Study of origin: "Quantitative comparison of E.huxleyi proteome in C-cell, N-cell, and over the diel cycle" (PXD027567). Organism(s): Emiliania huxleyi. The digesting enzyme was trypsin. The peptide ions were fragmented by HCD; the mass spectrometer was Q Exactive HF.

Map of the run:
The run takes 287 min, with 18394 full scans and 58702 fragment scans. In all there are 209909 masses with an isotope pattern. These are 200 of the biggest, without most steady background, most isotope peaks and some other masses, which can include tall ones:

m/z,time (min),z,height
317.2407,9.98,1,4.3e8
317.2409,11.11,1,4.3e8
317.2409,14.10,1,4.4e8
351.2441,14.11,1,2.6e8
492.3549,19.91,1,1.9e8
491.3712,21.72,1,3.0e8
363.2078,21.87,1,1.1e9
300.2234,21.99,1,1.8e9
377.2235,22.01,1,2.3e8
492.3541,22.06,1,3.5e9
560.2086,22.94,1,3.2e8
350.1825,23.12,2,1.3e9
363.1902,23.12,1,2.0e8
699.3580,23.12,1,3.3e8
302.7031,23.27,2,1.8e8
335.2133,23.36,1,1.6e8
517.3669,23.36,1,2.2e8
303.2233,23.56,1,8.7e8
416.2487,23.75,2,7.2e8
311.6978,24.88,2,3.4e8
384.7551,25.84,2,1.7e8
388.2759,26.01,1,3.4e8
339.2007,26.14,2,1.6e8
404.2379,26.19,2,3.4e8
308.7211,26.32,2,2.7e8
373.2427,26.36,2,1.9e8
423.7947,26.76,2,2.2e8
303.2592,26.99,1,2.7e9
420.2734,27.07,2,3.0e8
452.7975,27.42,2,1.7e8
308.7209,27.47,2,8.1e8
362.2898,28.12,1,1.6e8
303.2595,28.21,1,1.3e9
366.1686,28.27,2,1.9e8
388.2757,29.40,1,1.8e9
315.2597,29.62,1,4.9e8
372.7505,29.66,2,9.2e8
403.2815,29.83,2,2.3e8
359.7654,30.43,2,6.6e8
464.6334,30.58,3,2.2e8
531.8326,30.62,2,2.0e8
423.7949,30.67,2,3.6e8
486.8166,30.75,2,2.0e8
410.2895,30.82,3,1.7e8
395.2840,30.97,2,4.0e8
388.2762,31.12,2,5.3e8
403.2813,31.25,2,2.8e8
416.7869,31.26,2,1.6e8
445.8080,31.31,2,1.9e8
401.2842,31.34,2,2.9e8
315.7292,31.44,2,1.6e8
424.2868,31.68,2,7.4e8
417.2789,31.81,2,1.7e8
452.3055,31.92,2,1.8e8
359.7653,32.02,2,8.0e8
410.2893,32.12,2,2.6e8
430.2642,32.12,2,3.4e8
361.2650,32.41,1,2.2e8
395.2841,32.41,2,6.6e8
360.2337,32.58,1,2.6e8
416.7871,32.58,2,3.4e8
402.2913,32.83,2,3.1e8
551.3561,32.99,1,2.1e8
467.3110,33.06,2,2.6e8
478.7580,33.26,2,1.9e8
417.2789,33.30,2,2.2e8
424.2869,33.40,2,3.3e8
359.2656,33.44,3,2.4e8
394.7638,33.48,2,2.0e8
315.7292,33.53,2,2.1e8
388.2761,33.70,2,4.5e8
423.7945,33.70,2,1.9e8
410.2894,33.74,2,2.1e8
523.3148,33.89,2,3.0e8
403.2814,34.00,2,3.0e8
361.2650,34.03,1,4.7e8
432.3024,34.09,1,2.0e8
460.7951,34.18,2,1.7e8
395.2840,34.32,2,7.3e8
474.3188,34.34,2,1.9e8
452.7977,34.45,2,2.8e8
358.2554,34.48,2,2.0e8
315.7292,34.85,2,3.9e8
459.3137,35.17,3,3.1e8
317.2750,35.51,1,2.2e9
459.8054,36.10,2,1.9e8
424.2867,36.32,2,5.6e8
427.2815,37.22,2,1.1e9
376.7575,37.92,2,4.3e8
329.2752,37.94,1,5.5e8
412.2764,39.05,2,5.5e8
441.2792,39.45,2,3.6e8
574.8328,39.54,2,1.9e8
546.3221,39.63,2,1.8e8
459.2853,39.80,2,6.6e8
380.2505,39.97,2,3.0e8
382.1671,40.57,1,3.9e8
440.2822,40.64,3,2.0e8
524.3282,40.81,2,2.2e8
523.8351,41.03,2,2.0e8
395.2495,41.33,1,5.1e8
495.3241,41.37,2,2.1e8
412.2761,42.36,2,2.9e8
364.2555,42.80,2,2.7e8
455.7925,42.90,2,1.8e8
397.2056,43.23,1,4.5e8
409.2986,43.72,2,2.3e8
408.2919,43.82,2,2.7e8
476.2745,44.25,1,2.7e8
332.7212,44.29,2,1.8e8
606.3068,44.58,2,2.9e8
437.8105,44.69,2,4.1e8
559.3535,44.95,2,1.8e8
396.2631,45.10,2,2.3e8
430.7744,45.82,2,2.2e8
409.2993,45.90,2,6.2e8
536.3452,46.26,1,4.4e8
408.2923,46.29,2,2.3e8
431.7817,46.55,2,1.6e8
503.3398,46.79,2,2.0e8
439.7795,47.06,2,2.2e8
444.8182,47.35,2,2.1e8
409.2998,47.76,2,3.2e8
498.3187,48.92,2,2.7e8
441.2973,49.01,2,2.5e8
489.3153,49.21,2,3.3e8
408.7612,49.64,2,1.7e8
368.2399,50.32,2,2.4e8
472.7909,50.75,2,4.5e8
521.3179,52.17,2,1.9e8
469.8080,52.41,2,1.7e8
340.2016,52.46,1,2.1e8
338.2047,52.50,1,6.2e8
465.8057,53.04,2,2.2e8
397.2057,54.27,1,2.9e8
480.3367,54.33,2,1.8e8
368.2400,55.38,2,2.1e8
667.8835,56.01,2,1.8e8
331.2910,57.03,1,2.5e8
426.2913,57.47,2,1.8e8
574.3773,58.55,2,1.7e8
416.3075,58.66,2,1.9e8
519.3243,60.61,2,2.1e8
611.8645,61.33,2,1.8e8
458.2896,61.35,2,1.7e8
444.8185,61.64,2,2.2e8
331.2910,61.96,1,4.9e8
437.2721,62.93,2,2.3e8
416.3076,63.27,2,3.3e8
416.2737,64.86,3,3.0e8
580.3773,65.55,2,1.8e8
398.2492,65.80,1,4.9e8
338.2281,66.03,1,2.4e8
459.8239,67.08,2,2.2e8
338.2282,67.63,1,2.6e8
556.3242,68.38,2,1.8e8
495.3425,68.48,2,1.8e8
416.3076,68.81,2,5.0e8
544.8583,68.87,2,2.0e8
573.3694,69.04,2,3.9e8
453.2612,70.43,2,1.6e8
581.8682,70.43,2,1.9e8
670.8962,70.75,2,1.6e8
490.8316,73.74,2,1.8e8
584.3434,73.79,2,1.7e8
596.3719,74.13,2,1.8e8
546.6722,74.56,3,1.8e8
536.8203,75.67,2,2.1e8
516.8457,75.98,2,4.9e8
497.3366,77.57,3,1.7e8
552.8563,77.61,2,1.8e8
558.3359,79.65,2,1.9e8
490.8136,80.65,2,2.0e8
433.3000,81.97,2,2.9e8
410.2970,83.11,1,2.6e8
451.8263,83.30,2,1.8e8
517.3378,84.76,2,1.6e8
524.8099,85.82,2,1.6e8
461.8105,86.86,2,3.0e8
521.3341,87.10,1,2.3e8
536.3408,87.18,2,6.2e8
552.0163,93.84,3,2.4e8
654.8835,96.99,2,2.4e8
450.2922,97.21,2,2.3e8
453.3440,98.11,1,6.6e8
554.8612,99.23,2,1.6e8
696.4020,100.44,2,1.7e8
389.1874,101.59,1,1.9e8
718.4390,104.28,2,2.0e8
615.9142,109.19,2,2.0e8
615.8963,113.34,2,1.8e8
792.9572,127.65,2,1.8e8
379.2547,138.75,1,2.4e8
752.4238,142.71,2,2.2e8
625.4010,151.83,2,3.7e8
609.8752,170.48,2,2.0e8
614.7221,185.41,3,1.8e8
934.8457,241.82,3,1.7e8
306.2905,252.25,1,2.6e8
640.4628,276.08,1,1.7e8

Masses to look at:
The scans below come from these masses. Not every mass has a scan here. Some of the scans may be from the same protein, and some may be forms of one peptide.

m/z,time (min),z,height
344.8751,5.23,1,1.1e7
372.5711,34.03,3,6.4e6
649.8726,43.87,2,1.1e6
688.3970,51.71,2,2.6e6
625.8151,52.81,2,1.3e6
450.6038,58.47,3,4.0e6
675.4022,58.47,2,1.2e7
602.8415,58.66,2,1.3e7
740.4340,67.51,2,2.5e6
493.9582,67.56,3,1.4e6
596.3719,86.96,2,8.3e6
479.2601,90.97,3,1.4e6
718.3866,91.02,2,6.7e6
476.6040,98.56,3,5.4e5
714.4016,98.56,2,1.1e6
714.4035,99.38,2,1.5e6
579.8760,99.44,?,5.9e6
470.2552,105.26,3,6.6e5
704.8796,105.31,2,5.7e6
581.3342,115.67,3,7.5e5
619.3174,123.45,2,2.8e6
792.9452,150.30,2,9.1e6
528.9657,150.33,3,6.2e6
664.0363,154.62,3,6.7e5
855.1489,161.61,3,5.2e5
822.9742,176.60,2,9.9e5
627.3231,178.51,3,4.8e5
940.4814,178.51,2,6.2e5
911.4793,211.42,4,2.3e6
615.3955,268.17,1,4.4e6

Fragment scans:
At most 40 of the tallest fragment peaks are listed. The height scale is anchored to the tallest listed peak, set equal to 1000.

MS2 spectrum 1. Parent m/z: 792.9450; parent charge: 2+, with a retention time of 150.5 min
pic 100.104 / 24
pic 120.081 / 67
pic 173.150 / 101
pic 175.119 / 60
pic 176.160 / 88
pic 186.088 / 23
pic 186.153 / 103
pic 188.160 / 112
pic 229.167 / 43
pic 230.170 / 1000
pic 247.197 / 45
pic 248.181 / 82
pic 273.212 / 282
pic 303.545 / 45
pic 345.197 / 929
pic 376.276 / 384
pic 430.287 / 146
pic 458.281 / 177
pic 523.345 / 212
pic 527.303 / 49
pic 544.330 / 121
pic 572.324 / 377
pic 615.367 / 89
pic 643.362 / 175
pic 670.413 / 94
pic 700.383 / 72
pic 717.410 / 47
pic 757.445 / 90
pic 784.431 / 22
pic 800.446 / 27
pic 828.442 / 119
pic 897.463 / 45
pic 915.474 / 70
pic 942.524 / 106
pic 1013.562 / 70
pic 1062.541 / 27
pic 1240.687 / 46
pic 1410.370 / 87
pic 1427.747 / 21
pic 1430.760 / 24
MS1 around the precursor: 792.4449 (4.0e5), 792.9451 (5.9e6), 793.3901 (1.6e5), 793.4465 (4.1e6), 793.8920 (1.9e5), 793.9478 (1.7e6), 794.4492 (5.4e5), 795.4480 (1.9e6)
Candidates: {"[TMT6plex]-DLNAGQSFFK[TMT6plex]": "99%"}
Protein: V-type proton ATPase subunit a (ATPVa, R1E918)
Peak identities:
376.276: y1
523.345: y2
670.413: y3
757.445: y4
942.524: y6
1013.562: y7
1240.687: y9
345.197: b1
458.281: b2
572.324: b3
643.362: b4
700.383: b5
828.442: b6
915.474: b7
1062.541: b8
897.463: b7-H2O
430.287: a2
544.330: a3
615.367: a4
800.446: a6
784.431: prec-NH3^2
186.088: internal-NA
120.081: immonium F
230.170: cleaved tag

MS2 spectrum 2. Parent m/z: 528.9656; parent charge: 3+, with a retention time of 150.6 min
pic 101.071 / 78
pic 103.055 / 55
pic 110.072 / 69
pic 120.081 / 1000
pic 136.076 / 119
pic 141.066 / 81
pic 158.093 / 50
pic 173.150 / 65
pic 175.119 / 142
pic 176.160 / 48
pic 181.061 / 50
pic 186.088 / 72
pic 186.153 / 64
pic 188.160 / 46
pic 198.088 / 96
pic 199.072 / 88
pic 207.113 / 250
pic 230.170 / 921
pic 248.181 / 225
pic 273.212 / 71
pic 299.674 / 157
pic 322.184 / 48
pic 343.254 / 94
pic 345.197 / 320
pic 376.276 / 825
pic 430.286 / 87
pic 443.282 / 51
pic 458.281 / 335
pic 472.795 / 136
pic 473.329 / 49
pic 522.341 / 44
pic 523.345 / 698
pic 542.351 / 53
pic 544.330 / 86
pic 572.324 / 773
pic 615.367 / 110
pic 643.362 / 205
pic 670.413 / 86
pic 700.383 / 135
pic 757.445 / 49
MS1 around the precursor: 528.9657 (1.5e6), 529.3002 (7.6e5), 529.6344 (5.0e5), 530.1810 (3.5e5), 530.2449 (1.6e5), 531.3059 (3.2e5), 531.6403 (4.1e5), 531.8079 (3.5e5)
The same neutral mass as scan 1, at another charge and at about the same time. The peaks in common include scan 1's b2, b3, b4, b5, y1, y2, y3 and y4.
Candidates: {"[TMT6plex]-DLNAGQSFFK[TMT6plex]": "99%"}
Protein: V-type proton ATPase subunit a (ATPVa, R1E918)
Peak identities:
376.276: y1
523.345: y2
670.413: y3
757.445: y4
345.197: b1
458.281: b2
572.324: b3
643.362: b4
700.383: b5
430.286: a2
544.330: a3
615.367: a4
158.093: internal-NA-CO
186.088: internal-NA
101.071: immonium Q
120.081: immonium F
230.170: cleaved tag

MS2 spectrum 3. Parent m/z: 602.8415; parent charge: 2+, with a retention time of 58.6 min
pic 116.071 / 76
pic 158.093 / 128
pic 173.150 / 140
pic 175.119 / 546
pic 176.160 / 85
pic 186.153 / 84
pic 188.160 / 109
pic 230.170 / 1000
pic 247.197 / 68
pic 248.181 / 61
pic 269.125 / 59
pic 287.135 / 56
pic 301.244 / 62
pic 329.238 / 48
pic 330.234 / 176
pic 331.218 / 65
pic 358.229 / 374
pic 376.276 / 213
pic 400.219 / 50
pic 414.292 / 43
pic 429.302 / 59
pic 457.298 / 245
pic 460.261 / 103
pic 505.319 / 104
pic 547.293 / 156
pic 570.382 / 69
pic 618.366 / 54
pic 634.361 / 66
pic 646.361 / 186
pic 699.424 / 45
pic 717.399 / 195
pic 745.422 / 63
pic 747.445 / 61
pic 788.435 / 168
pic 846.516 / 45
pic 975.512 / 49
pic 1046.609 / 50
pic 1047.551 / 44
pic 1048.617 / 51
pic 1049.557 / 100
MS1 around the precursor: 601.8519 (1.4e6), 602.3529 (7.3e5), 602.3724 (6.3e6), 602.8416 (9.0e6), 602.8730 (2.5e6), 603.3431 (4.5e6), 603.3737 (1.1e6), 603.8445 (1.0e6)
Candidates: {"[TMT6plex]-TESVAALER": "99%"}
Protein: V-type proton ATPase subunit a (ATPVa, R1E918)
Peak identities:
175.119: y1
745.422: y7
331.218: b1
460.261: b2
547.293: b3
646.361: b4
717.399: b5
788.435: b6
158.093: y1-NH3
287.135: y2-NH3
400.219: y3-NH3
618.366: a4
230.170: cleaved tag

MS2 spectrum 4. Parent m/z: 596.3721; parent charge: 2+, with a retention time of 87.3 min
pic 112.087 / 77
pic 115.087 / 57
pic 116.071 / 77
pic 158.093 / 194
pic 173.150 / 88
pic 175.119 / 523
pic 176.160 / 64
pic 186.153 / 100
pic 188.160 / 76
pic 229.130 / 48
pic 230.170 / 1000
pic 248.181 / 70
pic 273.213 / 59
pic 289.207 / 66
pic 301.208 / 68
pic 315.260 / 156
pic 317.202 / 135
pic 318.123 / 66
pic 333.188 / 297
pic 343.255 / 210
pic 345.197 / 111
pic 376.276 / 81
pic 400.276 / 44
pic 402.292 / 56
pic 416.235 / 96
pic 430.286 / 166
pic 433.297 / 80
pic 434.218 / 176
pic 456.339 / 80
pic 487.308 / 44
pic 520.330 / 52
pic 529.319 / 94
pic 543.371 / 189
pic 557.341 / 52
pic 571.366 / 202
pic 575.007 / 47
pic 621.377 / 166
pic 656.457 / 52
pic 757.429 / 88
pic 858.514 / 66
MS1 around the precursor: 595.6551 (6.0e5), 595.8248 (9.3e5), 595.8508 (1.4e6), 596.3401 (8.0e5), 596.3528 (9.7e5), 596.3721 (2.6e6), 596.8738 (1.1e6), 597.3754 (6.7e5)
Candidates: {"[TMT6plex]-LLDTSGK[TMT6plex]": "99%"}
Protein: V-type proton ATPase subunit a (ATPVa, R1E918)
Peak identities:
376.276: y1
433.297: y2
520.330: y3
621.377: y4
343.255: b1
456.339: b2
571.366: b3
315.260: a1
543.371: a3
230.170: cleaved tag

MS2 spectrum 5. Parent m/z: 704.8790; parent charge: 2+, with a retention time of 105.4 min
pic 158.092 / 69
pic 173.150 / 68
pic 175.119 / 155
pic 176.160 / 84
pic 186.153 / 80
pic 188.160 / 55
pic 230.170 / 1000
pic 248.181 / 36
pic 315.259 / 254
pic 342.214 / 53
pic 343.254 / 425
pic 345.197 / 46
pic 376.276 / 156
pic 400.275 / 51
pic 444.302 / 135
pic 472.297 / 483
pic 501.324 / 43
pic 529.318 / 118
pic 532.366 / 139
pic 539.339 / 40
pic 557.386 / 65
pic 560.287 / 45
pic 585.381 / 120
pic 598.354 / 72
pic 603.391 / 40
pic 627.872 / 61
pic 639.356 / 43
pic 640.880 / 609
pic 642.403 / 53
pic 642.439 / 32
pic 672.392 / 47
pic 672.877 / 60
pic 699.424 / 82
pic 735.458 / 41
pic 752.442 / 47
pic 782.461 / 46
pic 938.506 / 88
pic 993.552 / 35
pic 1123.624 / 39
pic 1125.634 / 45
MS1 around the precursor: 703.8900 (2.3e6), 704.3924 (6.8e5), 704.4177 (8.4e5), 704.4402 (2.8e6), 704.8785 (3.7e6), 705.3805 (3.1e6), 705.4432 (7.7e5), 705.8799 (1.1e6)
Candidates: {"[TMT6plex]-LGELGM[Oxidation]M[Oxidation]QLR": "85%"}
Protein: V-type proton ATPase subunit a (ATPVa, R1E918)
Peak identities:
175.119: y1
343.254: b1
400.275: b2
529.318: b3
642.403: b4
699.424: b5
158.092: y1-NH3
782.461: b6-CH4SO
315.259: a1
501.324: a3
672.877: prec-CH4SO^2
230.170: cleaved tag

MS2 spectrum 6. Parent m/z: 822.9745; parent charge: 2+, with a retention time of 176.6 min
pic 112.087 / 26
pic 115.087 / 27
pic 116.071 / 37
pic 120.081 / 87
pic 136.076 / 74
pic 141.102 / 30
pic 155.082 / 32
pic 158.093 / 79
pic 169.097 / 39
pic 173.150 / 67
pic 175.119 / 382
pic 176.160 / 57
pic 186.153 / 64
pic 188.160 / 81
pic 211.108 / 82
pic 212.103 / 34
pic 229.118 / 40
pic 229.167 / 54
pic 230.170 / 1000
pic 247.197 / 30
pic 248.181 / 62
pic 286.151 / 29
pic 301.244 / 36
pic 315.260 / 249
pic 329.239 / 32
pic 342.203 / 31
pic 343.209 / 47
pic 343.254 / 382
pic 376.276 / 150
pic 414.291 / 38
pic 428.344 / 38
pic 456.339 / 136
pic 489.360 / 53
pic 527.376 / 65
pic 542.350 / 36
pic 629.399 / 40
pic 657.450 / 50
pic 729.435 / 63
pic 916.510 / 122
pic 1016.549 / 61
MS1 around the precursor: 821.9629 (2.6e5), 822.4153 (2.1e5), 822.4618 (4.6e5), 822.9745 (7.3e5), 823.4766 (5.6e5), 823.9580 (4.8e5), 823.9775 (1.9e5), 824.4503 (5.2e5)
Candidates: {"[TMT6plex]-LIASDGTEIILDR": "99%"}
Protein: Elongin-C (EHUX00137_LOCUS32725, A0A7S3T5T4)
Peak identities:
175.119: y1
629.399: y5
916.510: y8
343.254: b1
456.339: b2
527.376: b3
729.435: b5
1016.549: b8
158.093: y1-NH3
315.260: a1
428.344: a2
229.118: internal-LD
342.203: internal-ILD
112.087: immonium R-NH3
230.170: cleaved tag

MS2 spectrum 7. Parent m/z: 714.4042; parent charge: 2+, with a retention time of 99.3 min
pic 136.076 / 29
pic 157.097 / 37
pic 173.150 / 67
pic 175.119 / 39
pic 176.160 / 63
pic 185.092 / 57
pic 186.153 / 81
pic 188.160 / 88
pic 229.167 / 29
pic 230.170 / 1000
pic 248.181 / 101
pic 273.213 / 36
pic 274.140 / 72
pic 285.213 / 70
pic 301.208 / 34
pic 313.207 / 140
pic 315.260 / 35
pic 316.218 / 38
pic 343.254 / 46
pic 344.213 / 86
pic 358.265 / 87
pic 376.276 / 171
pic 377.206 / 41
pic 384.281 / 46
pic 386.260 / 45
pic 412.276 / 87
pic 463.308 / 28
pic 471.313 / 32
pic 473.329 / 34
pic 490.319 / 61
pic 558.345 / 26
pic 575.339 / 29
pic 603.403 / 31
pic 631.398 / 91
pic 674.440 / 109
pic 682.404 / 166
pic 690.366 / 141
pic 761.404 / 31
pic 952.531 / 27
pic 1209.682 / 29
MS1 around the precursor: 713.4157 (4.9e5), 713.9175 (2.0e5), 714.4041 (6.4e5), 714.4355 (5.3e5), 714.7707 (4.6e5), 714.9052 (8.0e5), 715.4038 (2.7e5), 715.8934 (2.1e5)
Candidates: {"[TMT6plex]-M[Oxidation]VYDALNK[TMT6plex]": "90%"}
Protein: a variant or close relative of V-type proton ATPase subunit a (ATPVa, R1E918)
Peak identities:
376.276: y1
490.319: y2
603.403: y3
674.440: y4
952.531: y6
377.206: b1
358.265: y1-H2O
412.276: b2-CH4SO
575.339: b3-CH4SO
690.366: b4-CH4SO
761.404: b5-CH4SO
682.404: prec-CH4SO^2
136.076: immonium Y
230.170: cleaved tag

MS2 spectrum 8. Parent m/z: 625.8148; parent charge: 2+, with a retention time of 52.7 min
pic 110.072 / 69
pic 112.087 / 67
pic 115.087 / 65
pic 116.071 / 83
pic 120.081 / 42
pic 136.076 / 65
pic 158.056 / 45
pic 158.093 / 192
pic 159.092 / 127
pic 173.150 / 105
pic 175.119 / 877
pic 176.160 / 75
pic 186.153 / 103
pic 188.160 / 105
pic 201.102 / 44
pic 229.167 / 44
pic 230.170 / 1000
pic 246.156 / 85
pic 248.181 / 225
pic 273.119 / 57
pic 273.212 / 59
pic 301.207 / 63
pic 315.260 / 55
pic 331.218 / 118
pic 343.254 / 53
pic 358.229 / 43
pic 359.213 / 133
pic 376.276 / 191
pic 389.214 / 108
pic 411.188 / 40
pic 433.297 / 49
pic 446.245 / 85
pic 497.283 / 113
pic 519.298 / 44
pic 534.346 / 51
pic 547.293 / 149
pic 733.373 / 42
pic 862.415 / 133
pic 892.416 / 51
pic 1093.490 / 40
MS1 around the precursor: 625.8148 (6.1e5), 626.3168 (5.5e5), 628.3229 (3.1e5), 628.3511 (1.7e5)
Candidates: {"[TMT6plex]-ESTWEVDR": "85%"}
Protein: WW domain-containing protein (EMIHUDRAFT_434731, R1EZE6)
Peak identities:
175.119: y1
389.214: y3
892.416: y7
359.213: b1
446.245: b2
547.293: b3
733.373: b4
862.415: b5
158.093: y1-NH3
273.119: y2-NH3
331.218: a1
519.298: a3
112.087: immonium R-NH3
159.092: immonium W
230.170: cleaved tag

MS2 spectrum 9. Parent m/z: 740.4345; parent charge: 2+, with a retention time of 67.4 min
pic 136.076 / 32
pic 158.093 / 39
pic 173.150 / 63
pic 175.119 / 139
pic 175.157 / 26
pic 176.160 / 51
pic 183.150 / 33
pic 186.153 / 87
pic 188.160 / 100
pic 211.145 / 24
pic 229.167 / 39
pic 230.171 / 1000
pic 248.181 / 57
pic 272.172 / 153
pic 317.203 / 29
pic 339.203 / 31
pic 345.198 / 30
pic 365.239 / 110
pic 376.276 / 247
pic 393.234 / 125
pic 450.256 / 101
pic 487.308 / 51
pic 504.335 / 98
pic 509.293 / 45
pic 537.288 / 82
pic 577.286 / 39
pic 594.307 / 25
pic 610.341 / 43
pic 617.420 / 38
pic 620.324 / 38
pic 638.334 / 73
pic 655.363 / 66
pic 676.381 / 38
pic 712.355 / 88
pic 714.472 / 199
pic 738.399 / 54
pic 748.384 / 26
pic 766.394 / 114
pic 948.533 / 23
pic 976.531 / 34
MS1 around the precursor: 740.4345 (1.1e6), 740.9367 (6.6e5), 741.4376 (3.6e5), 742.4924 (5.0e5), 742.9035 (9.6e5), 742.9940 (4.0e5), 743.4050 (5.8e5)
Candidates: {"[TMT6plex]-YGSTQPLQK[TMT6plex]": "99%"}
Protein: WW domain-containing protein (EMIHUDRAFT_434731, R1EZE6)
Peak identities:
376.276: y1
504.335: y2
617.420: y3
714.472: y4
393.234: b1
450.256: b2
537.288: b3
638.334: b4
766.394: b5
976.531: b7
487.308: y2-NH3
620.324: b4-H2O
748.384: b5-H2O
365.239: a1
509.293: a3
610.341: a4
738.399: a5
948.533: a7
339.203: internal-QPL
136.076: immonium Y
230.171: cleaved tag

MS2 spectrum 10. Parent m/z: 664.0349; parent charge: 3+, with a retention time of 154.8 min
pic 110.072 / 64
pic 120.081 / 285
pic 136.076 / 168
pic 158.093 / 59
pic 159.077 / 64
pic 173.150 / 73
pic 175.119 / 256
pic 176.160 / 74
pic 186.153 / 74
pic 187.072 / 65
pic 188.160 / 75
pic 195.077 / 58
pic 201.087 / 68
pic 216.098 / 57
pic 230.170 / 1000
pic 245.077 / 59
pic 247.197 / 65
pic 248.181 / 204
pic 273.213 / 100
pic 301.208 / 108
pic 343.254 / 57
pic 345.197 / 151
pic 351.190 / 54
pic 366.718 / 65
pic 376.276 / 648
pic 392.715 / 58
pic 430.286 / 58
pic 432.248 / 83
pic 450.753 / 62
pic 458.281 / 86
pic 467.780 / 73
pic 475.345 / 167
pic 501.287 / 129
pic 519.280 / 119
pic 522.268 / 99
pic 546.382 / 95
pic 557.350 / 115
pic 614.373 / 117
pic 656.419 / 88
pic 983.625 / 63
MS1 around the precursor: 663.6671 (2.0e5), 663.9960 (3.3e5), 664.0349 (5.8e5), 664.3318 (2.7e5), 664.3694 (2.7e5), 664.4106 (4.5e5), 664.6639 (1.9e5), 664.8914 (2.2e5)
Candidates: {"[TMT6plex]-EAALSQAADEASAAVK[TMT6plex]": "90%"}
Protein: Uncharacterized protein (EHUX00137_LOCUS27617, A0A7S3SV95)
Peak identities:
376.276: y1
475.345: y2
546.382: y3
501.287: b3
614.373: b4
230.170: cleaved tag

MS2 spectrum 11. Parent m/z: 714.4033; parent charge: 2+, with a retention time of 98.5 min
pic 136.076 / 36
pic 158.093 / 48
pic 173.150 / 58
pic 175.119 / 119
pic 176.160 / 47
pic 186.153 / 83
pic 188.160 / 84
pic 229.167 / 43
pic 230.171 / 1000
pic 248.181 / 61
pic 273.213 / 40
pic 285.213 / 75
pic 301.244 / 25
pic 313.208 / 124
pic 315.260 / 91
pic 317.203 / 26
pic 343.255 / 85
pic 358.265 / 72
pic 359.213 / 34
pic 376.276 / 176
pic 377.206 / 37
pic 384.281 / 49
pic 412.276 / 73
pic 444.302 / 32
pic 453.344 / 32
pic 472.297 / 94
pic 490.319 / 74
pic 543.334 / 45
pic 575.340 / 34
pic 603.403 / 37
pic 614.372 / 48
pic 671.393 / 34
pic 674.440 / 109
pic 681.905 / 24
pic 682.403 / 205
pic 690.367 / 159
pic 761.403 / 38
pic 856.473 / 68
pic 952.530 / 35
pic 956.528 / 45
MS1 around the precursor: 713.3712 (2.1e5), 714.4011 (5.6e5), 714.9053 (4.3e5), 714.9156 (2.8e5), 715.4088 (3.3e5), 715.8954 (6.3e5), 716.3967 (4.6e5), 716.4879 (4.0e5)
Same precursor as scan 7. Shared peaks include that scan's b1, y1, y2, y3, y4 and y6.
Candidates: {"[TMT6plex]-M[Oxidation]VYDALNK[TMT6plex]": "90%"}
Protein: a variant or close relative of V-type proton ATPase subunit a (ATPVa, R1E918)
Peak identities:
376.276: y1
490.319: y2
603.403: y3
674.440: y4
952.530: y6
377.206: b1
358.265: y1-H2O
412.276: b2-CH4SO
575.340: b3-CH4SO
690.367: b4-CH4SO
761.403: b5-CH4SO
682.403: prec-CH4SO^2
136.076: immonium Y
230.171: cleaved tag

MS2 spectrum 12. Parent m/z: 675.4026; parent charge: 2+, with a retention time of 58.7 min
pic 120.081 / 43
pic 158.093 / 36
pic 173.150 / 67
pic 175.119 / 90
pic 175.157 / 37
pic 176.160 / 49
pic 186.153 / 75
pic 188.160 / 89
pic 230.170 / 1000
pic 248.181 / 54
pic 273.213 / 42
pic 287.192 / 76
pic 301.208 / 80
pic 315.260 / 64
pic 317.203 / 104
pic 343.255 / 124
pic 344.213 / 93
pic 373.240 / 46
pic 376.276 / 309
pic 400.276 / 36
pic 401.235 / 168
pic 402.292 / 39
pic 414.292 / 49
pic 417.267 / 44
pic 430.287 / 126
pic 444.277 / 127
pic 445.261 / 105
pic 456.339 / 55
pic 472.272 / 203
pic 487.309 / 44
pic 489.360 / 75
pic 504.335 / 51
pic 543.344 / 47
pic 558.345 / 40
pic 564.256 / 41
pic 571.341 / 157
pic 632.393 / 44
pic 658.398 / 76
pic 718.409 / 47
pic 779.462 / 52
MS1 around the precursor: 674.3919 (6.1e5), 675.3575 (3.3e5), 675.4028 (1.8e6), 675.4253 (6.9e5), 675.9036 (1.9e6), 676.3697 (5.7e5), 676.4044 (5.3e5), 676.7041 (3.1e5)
Candidates: {"[TMT6plex]-GNAVFQQK[TMT6plex]": "99%"}
Protein: V-type proton ATPase subunit a (ATPVa, R1E918)
Peak identities:
376.276: y1
504.335: y2
632.393: y3
779.462: y4
287.192: b1
401.235: b2
472.272: b3
571.341: b4
718.409: b5
487.309: y2-NH3
373.240: a2
444.277: a3
543.344: a4
120.081: immonium F
230.170: cleaved tag

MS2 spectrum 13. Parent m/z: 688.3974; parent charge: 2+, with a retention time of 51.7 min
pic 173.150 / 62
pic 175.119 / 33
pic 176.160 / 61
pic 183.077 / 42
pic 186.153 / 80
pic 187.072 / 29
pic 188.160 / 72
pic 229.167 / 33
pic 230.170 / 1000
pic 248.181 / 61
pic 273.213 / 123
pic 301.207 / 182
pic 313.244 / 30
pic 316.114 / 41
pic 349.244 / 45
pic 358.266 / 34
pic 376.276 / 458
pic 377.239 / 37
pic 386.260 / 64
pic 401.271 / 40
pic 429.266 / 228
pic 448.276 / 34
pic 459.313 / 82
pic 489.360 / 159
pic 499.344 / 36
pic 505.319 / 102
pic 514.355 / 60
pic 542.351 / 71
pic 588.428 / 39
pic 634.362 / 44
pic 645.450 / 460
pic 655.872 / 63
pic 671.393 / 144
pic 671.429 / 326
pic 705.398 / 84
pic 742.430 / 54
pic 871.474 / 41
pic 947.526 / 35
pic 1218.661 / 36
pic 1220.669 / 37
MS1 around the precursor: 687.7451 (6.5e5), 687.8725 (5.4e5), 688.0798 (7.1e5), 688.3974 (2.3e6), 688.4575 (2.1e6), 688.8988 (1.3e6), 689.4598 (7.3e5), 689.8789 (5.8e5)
Candidates: {"[TMT6plex]-AQLEAEEK[TMT6plex]": "99%"}
Protein: WW domain-containing protein (EMIHUDRAFT_434731, R1EZE6)
Peak identities:
376.276: y1
505.319: y2
634.362: y3
705.398: y4
947.526: y6
301.207: b1
429.266: b2
542.351: b3
671.393: b4
742.430: b5
871.474: b6
358.266: y1-H2O
273.213: a1
401.271: a2
514.355: a3
230.170: cleaved tag

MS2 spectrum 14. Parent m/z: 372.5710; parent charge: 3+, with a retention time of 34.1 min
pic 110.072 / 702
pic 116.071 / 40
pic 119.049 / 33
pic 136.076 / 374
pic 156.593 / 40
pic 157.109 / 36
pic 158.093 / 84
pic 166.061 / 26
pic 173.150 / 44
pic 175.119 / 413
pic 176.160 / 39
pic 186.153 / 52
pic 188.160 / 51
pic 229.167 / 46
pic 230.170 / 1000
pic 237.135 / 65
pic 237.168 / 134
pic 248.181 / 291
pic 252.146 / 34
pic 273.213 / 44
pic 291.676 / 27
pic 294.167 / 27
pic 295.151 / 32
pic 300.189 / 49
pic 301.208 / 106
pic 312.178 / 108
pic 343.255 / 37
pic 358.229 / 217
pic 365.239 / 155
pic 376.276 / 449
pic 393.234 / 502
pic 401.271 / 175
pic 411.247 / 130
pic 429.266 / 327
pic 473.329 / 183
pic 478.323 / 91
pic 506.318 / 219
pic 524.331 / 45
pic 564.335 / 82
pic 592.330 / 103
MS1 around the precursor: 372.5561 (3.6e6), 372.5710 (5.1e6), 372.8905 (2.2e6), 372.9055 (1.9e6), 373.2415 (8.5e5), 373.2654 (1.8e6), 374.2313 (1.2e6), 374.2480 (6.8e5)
Candidates: no reliable match

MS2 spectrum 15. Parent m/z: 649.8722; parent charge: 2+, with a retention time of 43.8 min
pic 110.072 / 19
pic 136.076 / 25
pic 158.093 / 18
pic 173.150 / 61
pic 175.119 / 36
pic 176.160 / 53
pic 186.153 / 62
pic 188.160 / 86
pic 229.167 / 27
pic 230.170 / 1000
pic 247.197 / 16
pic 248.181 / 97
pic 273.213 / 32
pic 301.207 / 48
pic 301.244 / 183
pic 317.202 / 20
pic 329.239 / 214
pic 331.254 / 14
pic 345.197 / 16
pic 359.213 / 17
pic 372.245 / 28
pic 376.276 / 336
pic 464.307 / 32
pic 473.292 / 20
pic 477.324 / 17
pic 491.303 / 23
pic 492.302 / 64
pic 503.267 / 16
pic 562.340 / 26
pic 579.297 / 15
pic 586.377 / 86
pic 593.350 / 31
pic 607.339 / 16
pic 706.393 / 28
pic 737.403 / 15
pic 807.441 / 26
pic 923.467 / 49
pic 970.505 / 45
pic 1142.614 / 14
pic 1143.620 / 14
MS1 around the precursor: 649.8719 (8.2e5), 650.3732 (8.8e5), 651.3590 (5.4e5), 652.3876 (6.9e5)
Candidates: {"[TMT6plex]-VYTGSADK[TMT6plex]": "99%"}
Protein: Uncharacterized protein (EHUX00137_LOCUS43216, A0A6V2XQ38)
Peak identities:
376.276: y1
491.303: y2
562.340: y3
706.393: y5
807.441: y6
970.505: y7
329.239: b1
492.302: b2
593.350: b3
737.403: b5
923.467: b7
473.292: y2-H2O
301.244: a1
464.307: a2
136.076: immonium Y
230.170: cleaved tag

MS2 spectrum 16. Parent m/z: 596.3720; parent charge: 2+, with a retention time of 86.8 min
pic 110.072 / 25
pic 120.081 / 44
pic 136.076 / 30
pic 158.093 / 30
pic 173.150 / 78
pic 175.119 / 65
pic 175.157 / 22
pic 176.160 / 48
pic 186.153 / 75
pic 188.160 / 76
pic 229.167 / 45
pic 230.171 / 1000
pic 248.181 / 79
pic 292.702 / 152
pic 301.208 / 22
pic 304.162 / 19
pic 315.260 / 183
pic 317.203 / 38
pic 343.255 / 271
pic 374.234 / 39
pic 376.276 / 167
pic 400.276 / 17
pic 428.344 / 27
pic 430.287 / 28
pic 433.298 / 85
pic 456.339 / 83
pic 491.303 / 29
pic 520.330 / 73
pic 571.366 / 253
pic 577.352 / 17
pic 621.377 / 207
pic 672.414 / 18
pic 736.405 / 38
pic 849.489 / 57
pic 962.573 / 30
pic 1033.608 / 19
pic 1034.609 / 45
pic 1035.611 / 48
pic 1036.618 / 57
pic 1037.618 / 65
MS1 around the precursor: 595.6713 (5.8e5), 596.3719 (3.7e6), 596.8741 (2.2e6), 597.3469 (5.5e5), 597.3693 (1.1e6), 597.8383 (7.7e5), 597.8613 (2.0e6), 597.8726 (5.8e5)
The same precursor as scan 4. The peaks in common include that scan's b1, b2, b3, y1, y2, y3 and y4.
Candidates: {"[TMT6plex]-LLDTSGK[TMT6plex]": "99%"}
Protein: V-type proton ATPase subunit a (ATPVa, R1E918)
Peak identities:
376.276: y1
433.298: y2
520.330: y3
621.377: y4
736.405: y5
849.489: y6
343.255: b1
456.339: b2
571.366: b3
672.414: b4
315.260: a1
428.344: a2
230.171: cleaved tag

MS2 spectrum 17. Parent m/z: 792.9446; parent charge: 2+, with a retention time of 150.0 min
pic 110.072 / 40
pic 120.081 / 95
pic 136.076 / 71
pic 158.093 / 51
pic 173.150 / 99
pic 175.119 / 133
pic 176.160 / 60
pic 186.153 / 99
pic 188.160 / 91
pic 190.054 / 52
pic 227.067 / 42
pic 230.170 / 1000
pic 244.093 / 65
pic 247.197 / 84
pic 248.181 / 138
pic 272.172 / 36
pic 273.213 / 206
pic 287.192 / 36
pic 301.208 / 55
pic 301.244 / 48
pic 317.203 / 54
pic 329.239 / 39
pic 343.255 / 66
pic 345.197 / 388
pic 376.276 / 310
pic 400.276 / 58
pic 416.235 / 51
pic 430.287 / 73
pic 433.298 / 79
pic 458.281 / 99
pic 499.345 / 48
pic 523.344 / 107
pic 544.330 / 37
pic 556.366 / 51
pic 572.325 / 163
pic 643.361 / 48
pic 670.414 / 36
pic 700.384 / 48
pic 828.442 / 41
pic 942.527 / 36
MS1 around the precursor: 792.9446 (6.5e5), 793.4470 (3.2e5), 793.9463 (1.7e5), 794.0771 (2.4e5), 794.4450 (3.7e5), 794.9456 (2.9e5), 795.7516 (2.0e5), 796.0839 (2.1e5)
The same neutral mass as scan 2, in a different charge state. Shared peaks include that scan's b1, b2, b3, b4, b5, y1, y2 and y3.
Candidates: {"[TMT6plex]-DLNAGQSFFK[TMT6plex]": "99%"}
Protein: V-type proton ATPase subunit a (ATPVa, R1E918)
Peak identities:
376.276: y1
523.344: y2
670.414: y3
942.527: y6
345.197: b1
458.281: b2
572.325: b3
643.361: b4
700.384: b5
828.442: b6
317.203: a1
430.287: a2
544.330: a3
120.081: immonium F
230.170: cleaved tag

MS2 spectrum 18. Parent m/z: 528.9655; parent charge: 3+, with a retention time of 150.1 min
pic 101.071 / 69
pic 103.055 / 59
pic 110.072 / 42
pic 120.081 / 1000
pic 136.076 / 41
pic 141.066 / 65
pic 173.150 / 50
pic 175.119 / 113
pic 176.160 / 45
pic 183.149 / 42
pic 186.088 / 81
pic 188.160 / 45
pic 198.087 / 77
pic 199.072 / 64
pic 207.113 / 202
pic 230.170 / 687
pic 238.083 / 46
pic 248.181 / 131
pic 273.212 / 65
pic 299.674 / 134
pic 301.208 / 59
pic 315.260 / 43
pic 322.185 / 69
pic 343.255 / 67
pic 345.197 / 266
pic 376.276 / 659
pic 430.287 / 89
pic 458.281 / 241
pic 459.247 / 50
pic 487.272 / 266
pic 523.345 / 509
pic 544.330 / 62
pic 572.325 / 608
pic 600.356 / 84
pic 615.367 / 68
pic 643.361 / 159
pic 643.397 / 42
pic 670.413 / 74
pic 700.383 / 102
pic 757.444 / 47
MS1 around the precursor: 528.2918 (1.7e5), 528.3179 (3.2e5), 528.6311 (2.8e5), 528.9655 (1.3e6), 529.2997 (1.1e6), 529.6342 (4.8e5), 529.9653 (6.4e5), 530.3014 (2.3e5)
The same neutral mass as scan 17, in a different charge state and at about the same time. Shared peaks include that scan's b1, b2, b3, b4, b5, y1, y2 and y3.
Candidates: {"[TMT6plex]-DLNAGQSFFK[TMT6plex]": "99%"}
Protein: V-type proton ATPase subunit a (ATPVa, R1E918)
Peak identities:
376.276: y1
523.345: y2
670.413: y3
757.444: y4
345.197: b1
458.281: b2
572.325: b3
643.361: b4
700.383: b5
430.287: a2
544.330: a3
615.367: a4
186.088: internal-NA
101.071: immonium Q
120.081: immonium F
230.170: cleaved tag

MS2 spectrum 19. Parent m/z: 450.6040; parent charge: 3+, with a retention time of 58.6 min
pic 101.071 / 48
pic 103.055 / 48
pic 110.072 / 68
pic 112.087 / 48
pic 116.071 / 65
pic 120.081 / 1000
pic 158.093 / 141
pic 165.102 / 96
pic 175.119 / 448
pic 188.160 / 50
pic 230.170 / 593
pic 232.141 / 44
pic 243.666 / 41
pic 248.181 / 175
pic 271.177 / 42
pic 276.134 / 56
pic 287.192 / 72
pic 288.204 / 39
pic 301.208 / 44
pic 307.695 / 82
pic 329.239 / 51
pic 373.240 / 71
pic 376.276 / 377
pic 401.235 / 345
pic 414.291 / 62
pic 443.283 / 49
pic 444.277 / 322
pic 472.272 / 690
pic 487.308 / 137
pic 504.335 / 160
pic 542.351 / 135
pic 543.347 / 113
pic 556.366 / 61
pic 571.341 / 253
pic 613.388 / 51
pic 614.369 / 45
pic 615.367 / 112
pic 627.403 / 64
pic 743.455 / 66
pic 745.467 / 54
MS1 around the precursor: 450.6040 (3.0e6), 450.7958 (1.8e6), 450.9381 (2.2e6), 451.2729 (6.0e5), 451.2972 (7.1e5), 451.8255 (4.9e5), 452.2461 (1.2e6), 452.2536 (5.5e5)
The same neutral mass as scan 12, in a different charge state and at about the same time. Shared peaks include that scan's b1, b2, b3, b4, y1 and y2.
Candidates: {"[TMT6plex]-GNAVFQQK[TMT6plex]": "99%"}
Protein: V-type proton ATPase subunit a (ATPVa, R1E918)
Peak identities:
376.276: y1
504.335: y2
287.192: b1
401.235: b2
472.272: b3
571.341: b4
487.308: y2-NH3
615.367: y3-NH3
373.240: a2
444.277: a3
543.347: a4
276.134: internal-FQ
101.071: immonium Q
120.081: immonium F
230.170: cleaved tag

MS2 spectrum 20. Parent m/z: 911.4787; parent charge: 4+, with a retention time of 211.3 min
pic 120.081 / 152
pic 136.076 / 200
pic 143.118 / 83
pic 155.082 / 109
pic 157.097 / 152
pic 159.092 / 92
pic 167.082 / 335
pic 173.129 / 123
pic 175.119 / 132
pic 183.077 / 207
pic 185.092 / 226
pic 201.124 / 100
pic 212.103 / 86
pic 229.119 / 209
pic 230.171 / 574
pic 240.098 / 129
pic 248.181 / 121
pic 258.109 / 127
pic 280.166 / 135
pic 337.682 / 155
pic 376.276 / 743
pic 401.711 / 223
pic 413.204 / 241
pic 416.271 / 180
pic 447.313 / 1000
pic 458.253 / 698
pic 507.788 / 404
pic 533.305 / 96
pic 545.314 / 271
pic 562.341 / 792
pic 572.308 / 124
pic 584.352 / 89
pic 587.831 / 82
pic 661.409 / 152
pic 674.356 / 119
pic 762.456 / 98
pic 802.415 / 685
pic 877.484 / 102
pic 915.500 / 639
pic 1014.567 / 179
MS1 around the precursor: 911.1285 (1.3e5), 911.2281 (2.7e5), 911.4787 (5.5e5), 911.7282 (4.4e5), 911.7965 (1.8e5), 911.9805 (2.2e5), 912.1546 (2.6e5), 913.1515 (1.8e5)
Candidates: {"[TMT6plex]-SVEEQLVEAGIAPSSSGANDPSLPSLDTVDAK[TMT6plex] with an M+1 precursor": "90%"}
Protein: V-type proton ATPase subunit a (ATPVa, R1E918)
Peak identities:
376.276: y1
447.313: y2
562.341: y3
661.409: y4
762.456: y5
877.484: y6
587.831: y9^2
416.271: b2
545.314: b3
674.356: b4
802.415: b5
915.500: b6
1014.567: b7
157.097: internal-PS-CO
167.082: internal-PS-H2O
173.129: internal-SL-CO
185.092: internal-PS
201.124: internal-SL
229.119: internal-VE
240.098: internal-EQ-H2O
258.109: internal-EQ
413.204: internal-DPSL
230.171: cleaved tag

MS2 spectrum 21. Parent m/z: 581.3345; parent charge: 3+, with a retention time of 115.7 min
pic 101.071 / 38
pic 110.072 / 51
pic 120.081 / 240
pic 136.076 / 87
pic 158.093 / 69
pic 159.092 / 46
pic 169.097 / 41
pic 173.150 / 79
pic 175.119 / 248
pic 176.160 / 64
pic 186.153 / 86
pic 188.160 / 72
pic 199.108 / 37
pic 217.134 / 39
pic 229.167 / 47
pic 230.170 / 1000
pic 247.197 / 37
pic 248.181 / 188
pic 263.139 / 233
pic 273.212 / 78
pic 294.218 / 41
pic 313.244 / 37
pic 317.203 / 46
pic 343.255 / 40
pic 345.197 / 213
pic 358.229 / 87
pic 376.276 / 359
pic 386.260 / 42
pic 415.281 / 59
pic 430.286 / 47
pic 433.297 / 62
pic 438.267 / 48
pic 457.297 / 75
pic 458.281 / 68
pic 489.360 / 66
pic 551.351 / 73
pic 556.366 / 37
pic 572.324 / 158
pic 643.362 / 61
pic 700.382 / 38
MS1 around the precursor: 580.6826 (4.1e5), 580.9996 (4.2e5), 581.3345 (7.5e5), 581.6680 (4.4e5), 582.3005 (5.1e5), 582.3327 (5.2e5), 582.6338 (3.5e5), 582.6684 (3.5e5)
Candidates: {"[TMT6plex]-DLNAGQSFFK[TMT6plex]R with an M+1 precursor": "99%"}
Protein: V-type proton ATPase subunit a (ATPVa, R1E918)
Peak identities:
175.119: y1
345.197: b1
458.281: b2
572.324: b3
643.362: b4
700.382: b5
158.093: y1-NH3
317.203: a1
430.286: a2
101.071: immonium Q
120.081: immonium F
230.170: cleaved tag

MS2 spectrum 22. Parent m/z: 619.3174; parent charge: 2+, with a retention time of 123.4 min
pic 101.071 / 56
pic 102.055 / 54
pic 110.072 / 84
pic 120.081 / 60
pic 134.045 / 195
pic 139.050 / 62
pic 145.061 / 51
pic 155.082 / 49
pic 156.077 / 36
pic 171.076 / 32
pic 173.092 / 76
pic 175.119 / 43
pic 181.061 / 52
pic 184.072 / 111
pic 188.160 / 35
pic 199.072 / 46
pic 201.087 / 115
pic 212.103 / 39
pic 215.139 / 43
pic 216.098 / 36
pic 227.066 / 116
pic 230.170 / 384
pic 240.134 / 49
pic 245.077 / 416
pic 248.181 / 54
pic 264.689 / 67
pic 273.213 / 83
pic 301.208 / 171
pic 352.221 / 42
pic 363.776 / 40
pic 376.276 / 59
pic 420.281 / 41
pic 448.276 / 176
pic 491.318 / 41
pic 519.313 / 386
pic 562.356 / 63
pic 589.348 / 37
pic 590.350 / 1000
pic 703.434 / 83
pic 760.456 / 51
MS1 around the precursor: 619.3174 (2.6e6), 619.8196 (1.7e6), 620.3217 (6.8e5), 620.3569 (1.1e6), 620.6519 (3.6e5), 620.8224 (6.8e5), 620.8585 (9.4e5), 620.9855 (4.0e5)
Candidates: {"[TMT6plex]-AFAAIGSGAED": "99%"}
Protein: V-type proton ATPase subunit a (ATPVa, R1E918)
Peak identities:
134.045: y1
301.208: b1
448.276: b2
519.313: b3
590.350: b4
703.434: b5
760.456: b6
245.077: y2-H2O
273.213: a1
420.281: a2
491.318: a3
562.356: a4
145.061: internal-GS
173.092: internal-AE-CO
201.087: internal-AE
216.098: internal-SGA
102.055: immonium E
120.081: immonium F
230.170: cleaved tag

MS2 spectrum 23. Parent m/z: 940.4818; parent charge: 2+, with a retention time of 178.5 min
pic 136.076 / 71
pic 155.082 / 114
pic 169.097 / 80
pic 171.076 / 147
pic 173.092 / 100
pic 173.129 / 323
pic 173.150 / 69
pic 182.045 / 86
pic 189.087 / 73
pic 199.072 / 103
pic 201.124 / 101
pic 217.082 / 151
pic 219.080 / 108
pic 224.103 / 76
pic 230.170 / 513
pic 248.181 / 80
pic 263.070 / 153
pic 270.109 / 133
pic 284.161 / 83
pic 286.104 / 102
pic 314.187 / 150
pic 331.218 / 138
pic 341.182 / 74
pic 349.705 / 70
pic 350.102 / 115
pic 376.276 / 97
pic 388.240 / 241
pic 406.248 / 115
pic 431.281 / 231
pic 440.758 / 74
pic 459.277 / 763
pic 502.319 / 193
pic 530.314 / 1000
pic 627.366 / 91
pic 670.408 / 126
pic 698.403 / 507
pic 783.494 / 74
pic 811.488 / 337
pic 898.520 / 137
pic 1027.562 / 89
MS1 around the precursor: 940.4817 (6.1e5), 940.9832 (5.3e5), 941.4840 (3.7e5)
Candidates: {"[TMT6plex]-TGAAPALSESDM[Oxidation]ATSLL": "99%"}
Protein: V-type proton ATPase subunit a (ATPVa, R1E918)
Peak identities:
331.218: b1
388.240: b2
459.277: b3
530.314: b4
627.366: b5
698.403: b6
811.488: b7
898.520: b8
1027.562: b9
431.281: a3
502.319: a4
670.408: a6
783.494: a7
155.082: internal-AT-H2O
169.097: internal-AP
171.076: internal-TS-H2O
173.092: internal-AT
173.129: internal-LS-CO
189.087: internal-TS
199.072: internal-SE-H2O
201.124: internal-LS
217.082: internal-SE
219.080: internal-M[Oxidation]A
263.070: internal-DM[Oxidation]
350.102: internal-SDM[Oxidation]
230.170: cleaved tag

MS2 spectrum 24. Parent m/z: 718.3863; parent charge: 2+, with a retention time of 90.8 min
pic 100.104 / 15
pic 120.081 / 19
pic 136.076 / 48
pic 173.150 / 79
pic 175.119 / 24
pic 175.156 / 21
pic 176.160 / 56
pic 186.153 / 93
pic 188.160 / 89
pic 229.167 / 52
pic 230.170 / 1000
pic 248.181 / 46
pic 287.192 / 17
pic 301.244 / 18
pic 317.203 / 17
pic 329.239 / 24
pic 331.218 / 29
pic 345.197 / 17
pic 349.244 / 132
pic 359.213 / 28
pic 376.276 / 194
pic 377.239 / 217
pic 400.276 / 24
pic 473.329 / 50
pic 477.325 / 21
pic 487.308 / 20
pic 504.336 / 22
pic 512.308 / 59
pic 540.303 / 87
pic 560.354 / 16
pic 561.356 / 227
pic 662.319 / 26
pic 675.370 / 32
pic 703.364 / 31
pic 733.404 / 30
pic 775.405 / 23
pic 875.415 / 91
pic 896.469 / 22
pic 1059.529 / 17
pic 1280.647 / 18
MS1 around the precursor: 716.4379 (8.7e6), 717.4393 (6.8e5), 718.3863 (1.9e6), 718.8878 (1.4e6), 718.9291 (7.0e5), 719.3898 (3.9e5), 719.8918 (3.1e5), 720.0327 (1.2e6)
Candidates: {"[TMT6plex]-FYYGDGQK[TMT6plex]": "99%"}
Protein: V-type proton ATPase subunit a (ATPVa, R1E918)
Peak identities:
376.276: y1
504.336: y2
561.356: y3
733.404: y5
896.469: y6
1059.529: y7
377.239: b1
540.303: b2
703.364: b3
875.415: b5
487.308: y2-NH3
349.244: a1
512.308: a2
675.370: a3
120.081: immonium F
136.076: immonium Y
230.170: cleaved tag

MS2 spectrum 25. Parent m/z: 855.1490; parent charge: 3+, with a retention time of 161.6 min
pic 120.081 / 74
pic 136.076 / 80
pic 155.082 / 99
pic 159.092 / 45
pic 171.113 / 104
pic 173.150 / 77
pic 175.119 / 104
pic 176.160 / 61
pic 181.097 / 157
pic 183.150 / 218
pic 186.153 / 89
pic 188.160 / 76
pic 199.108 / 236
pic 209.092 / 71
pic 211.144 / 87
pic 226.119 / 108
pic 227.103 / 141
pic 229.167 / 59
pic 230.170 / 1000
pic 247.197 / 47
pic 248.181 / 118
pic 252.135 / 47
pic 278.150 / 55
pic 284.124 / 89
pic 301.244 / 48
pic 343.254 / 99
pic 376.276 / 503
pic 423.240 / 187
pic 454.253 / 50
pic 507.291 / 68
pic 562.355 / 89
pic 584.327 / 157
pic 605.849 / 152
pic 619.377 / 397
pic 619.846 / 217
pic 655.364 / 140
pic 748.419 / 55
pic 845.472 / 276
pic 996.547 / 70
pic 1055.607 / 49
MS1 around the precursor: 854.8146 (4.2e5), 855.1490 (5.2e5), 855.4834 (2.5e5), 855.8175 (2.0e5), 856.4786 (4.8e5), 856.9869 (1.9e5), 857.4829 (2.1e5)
Candidates: {"[TMT6plex]-WTRPTAAPGAAPTPLPEGWK[TMT6plex] with an M+1 precursor": "99%"}
Protein: WW domain-containing protein (EMIHUDRAFT_434731, R1EZE6)
Peak identities:
376.276: y1
562.355: y2
619.377: y3
748.419: y4
845.472: y5
423.240: y5^2
1055.607: y7
507.291: b7^2
584.327: b9^2
619.846: b10^2
655.364: b11^2
996.547: b7-NH3
226.119: internal-APG
284.124: internal-PEG
159.092: immonium W
230.170: cleaved tag

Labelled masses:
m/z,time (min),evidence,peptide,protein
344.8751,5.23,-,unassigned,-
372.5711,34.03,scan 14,unassigned,-
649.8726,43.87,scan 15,[TMT6plex]-VYTGSADK[TMT6plex],Uncharacterized protein (A0A6V2XQ38)
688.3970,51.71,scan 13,[TMT6plex]-AQLEAEEK[TMT6plex],WW domain-containing protein (R1EZE6)
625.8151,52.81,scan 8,[TMT6plex]-ESTWEVDR,WW domain-containing protein (R1EZE6)
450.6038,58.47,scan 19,[TMT6plex]-GNAVFQQK[TMT6plex],ATPVa
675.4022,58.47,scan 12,[TMT6plex]-GNAVFQQK[TMT6plex],ATPVa
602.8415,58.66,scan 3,[TMT6plex]-TESVAALER,ATPVa
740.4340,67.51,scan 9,[TMT6plex]-YGSTQPLQK[TMT6plex],WW domain-containing protein (R1EZE6)
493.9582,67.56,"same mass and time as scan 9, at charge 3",[TMT6plex]-YGSTQPLQK[TMT6plex],WW domain-containing protein (R1EZE6)
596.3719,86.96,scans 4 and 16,[TMT6plex]-LLDTSGK[TMT6plex],ATPVa
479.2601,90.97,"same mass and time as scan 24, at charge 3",[TMT6plex]-FYYGDGQK[TMT6plex],ATPVa
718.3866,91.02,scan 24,[TMT6plex]-FYYGDGQK[TMT6plex],ATPVa
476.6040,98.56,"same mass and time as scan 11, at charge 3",[TMT6plex]-M[Oxidation]VYDALNK[TMT6plex],a variant or close relative of ATPVa
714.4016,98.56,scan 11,[TMT6plex]-M[Oxidation]VYDALNK[TMT6plex],a variant or close relative of ATPVa
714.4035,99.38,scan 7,[TMT6plex]-M[Oxidation]VYDALNK[TMT6plex],a variant or close relative of ATPVa
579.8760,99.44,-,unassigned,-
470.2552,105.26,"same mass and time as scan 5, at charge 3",[TMT6plex]-LGELGM[Oxidation]M[Oxidation]QLR,ATPVa
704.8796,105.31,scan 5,[TMT6plex]-LGELGM[Oxidation]M[Oxidation]QLR,ATPVa
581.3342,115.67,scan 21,[TMT6plex]-DLNAGQSFFK[TMT6plex]R with an M+1 precursor,ATPVa
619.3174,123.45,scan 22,[TMT6plex]-AFAAIGSGAED,ATPVa
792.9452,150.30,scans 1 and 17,[TMT6plex]-DLNAGQSFFK[TMT6plex],ATPVa
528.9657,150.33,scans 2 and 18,[TMT6plex]-DLNAGQSFFK[TMT6plex],ATPVa
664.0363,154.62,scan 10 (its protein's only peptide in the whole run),[TMT6plex]-EAALSQAADEASAAVK[TMT6plex],Uncharacterized protein (A0A7S3SV95) (rests on one peptide)
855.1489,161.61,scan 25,[TMT6plex]-WTRPTAAPGAAPTPLPEGWK[TMT6plex] with an M+1 precursor,WW domain-containing protein (R1EZE6)
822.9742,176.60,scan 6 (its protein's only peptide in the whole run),[TMT6plex]-LIASDGTEIILDR,Elongin-C (A0A7S3T5T4) (rests on one peptide)
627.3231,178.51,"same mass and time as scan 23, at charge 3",[TMT6plex]-TGAAPALSESDM[Oxidation]ATSLL,ATPVa
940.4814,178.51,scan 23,[TMT6plex]-TGAAPALSESDM[Oxidation]ATSLL,ATPVa
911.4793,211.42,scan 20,[TMT6plex]-SVEEQLVEAGIAPSSSGANDPSLPSLDTVDAK[TMT6plex] with an M+1 precursor,ATPVa
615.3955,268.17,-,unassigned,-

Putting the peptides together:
- Scans 1, 2, 3, 4, 5, 7, 11, 12, 16, 17, 18, 19, 20, 21, 22, 23 and 24: 11 peptides of V-type proton ATPase subunit a (ATPVa, R1E918) or of its close relatives.
- Scans 8, 9, 13 and 25: 4 peptides of WW domain-containing protein (EMIHUDRAFT_434731, R1EZE6). These scans cover residues 101-109, 158-165, 200-207 and 263-282 of its 353 residues.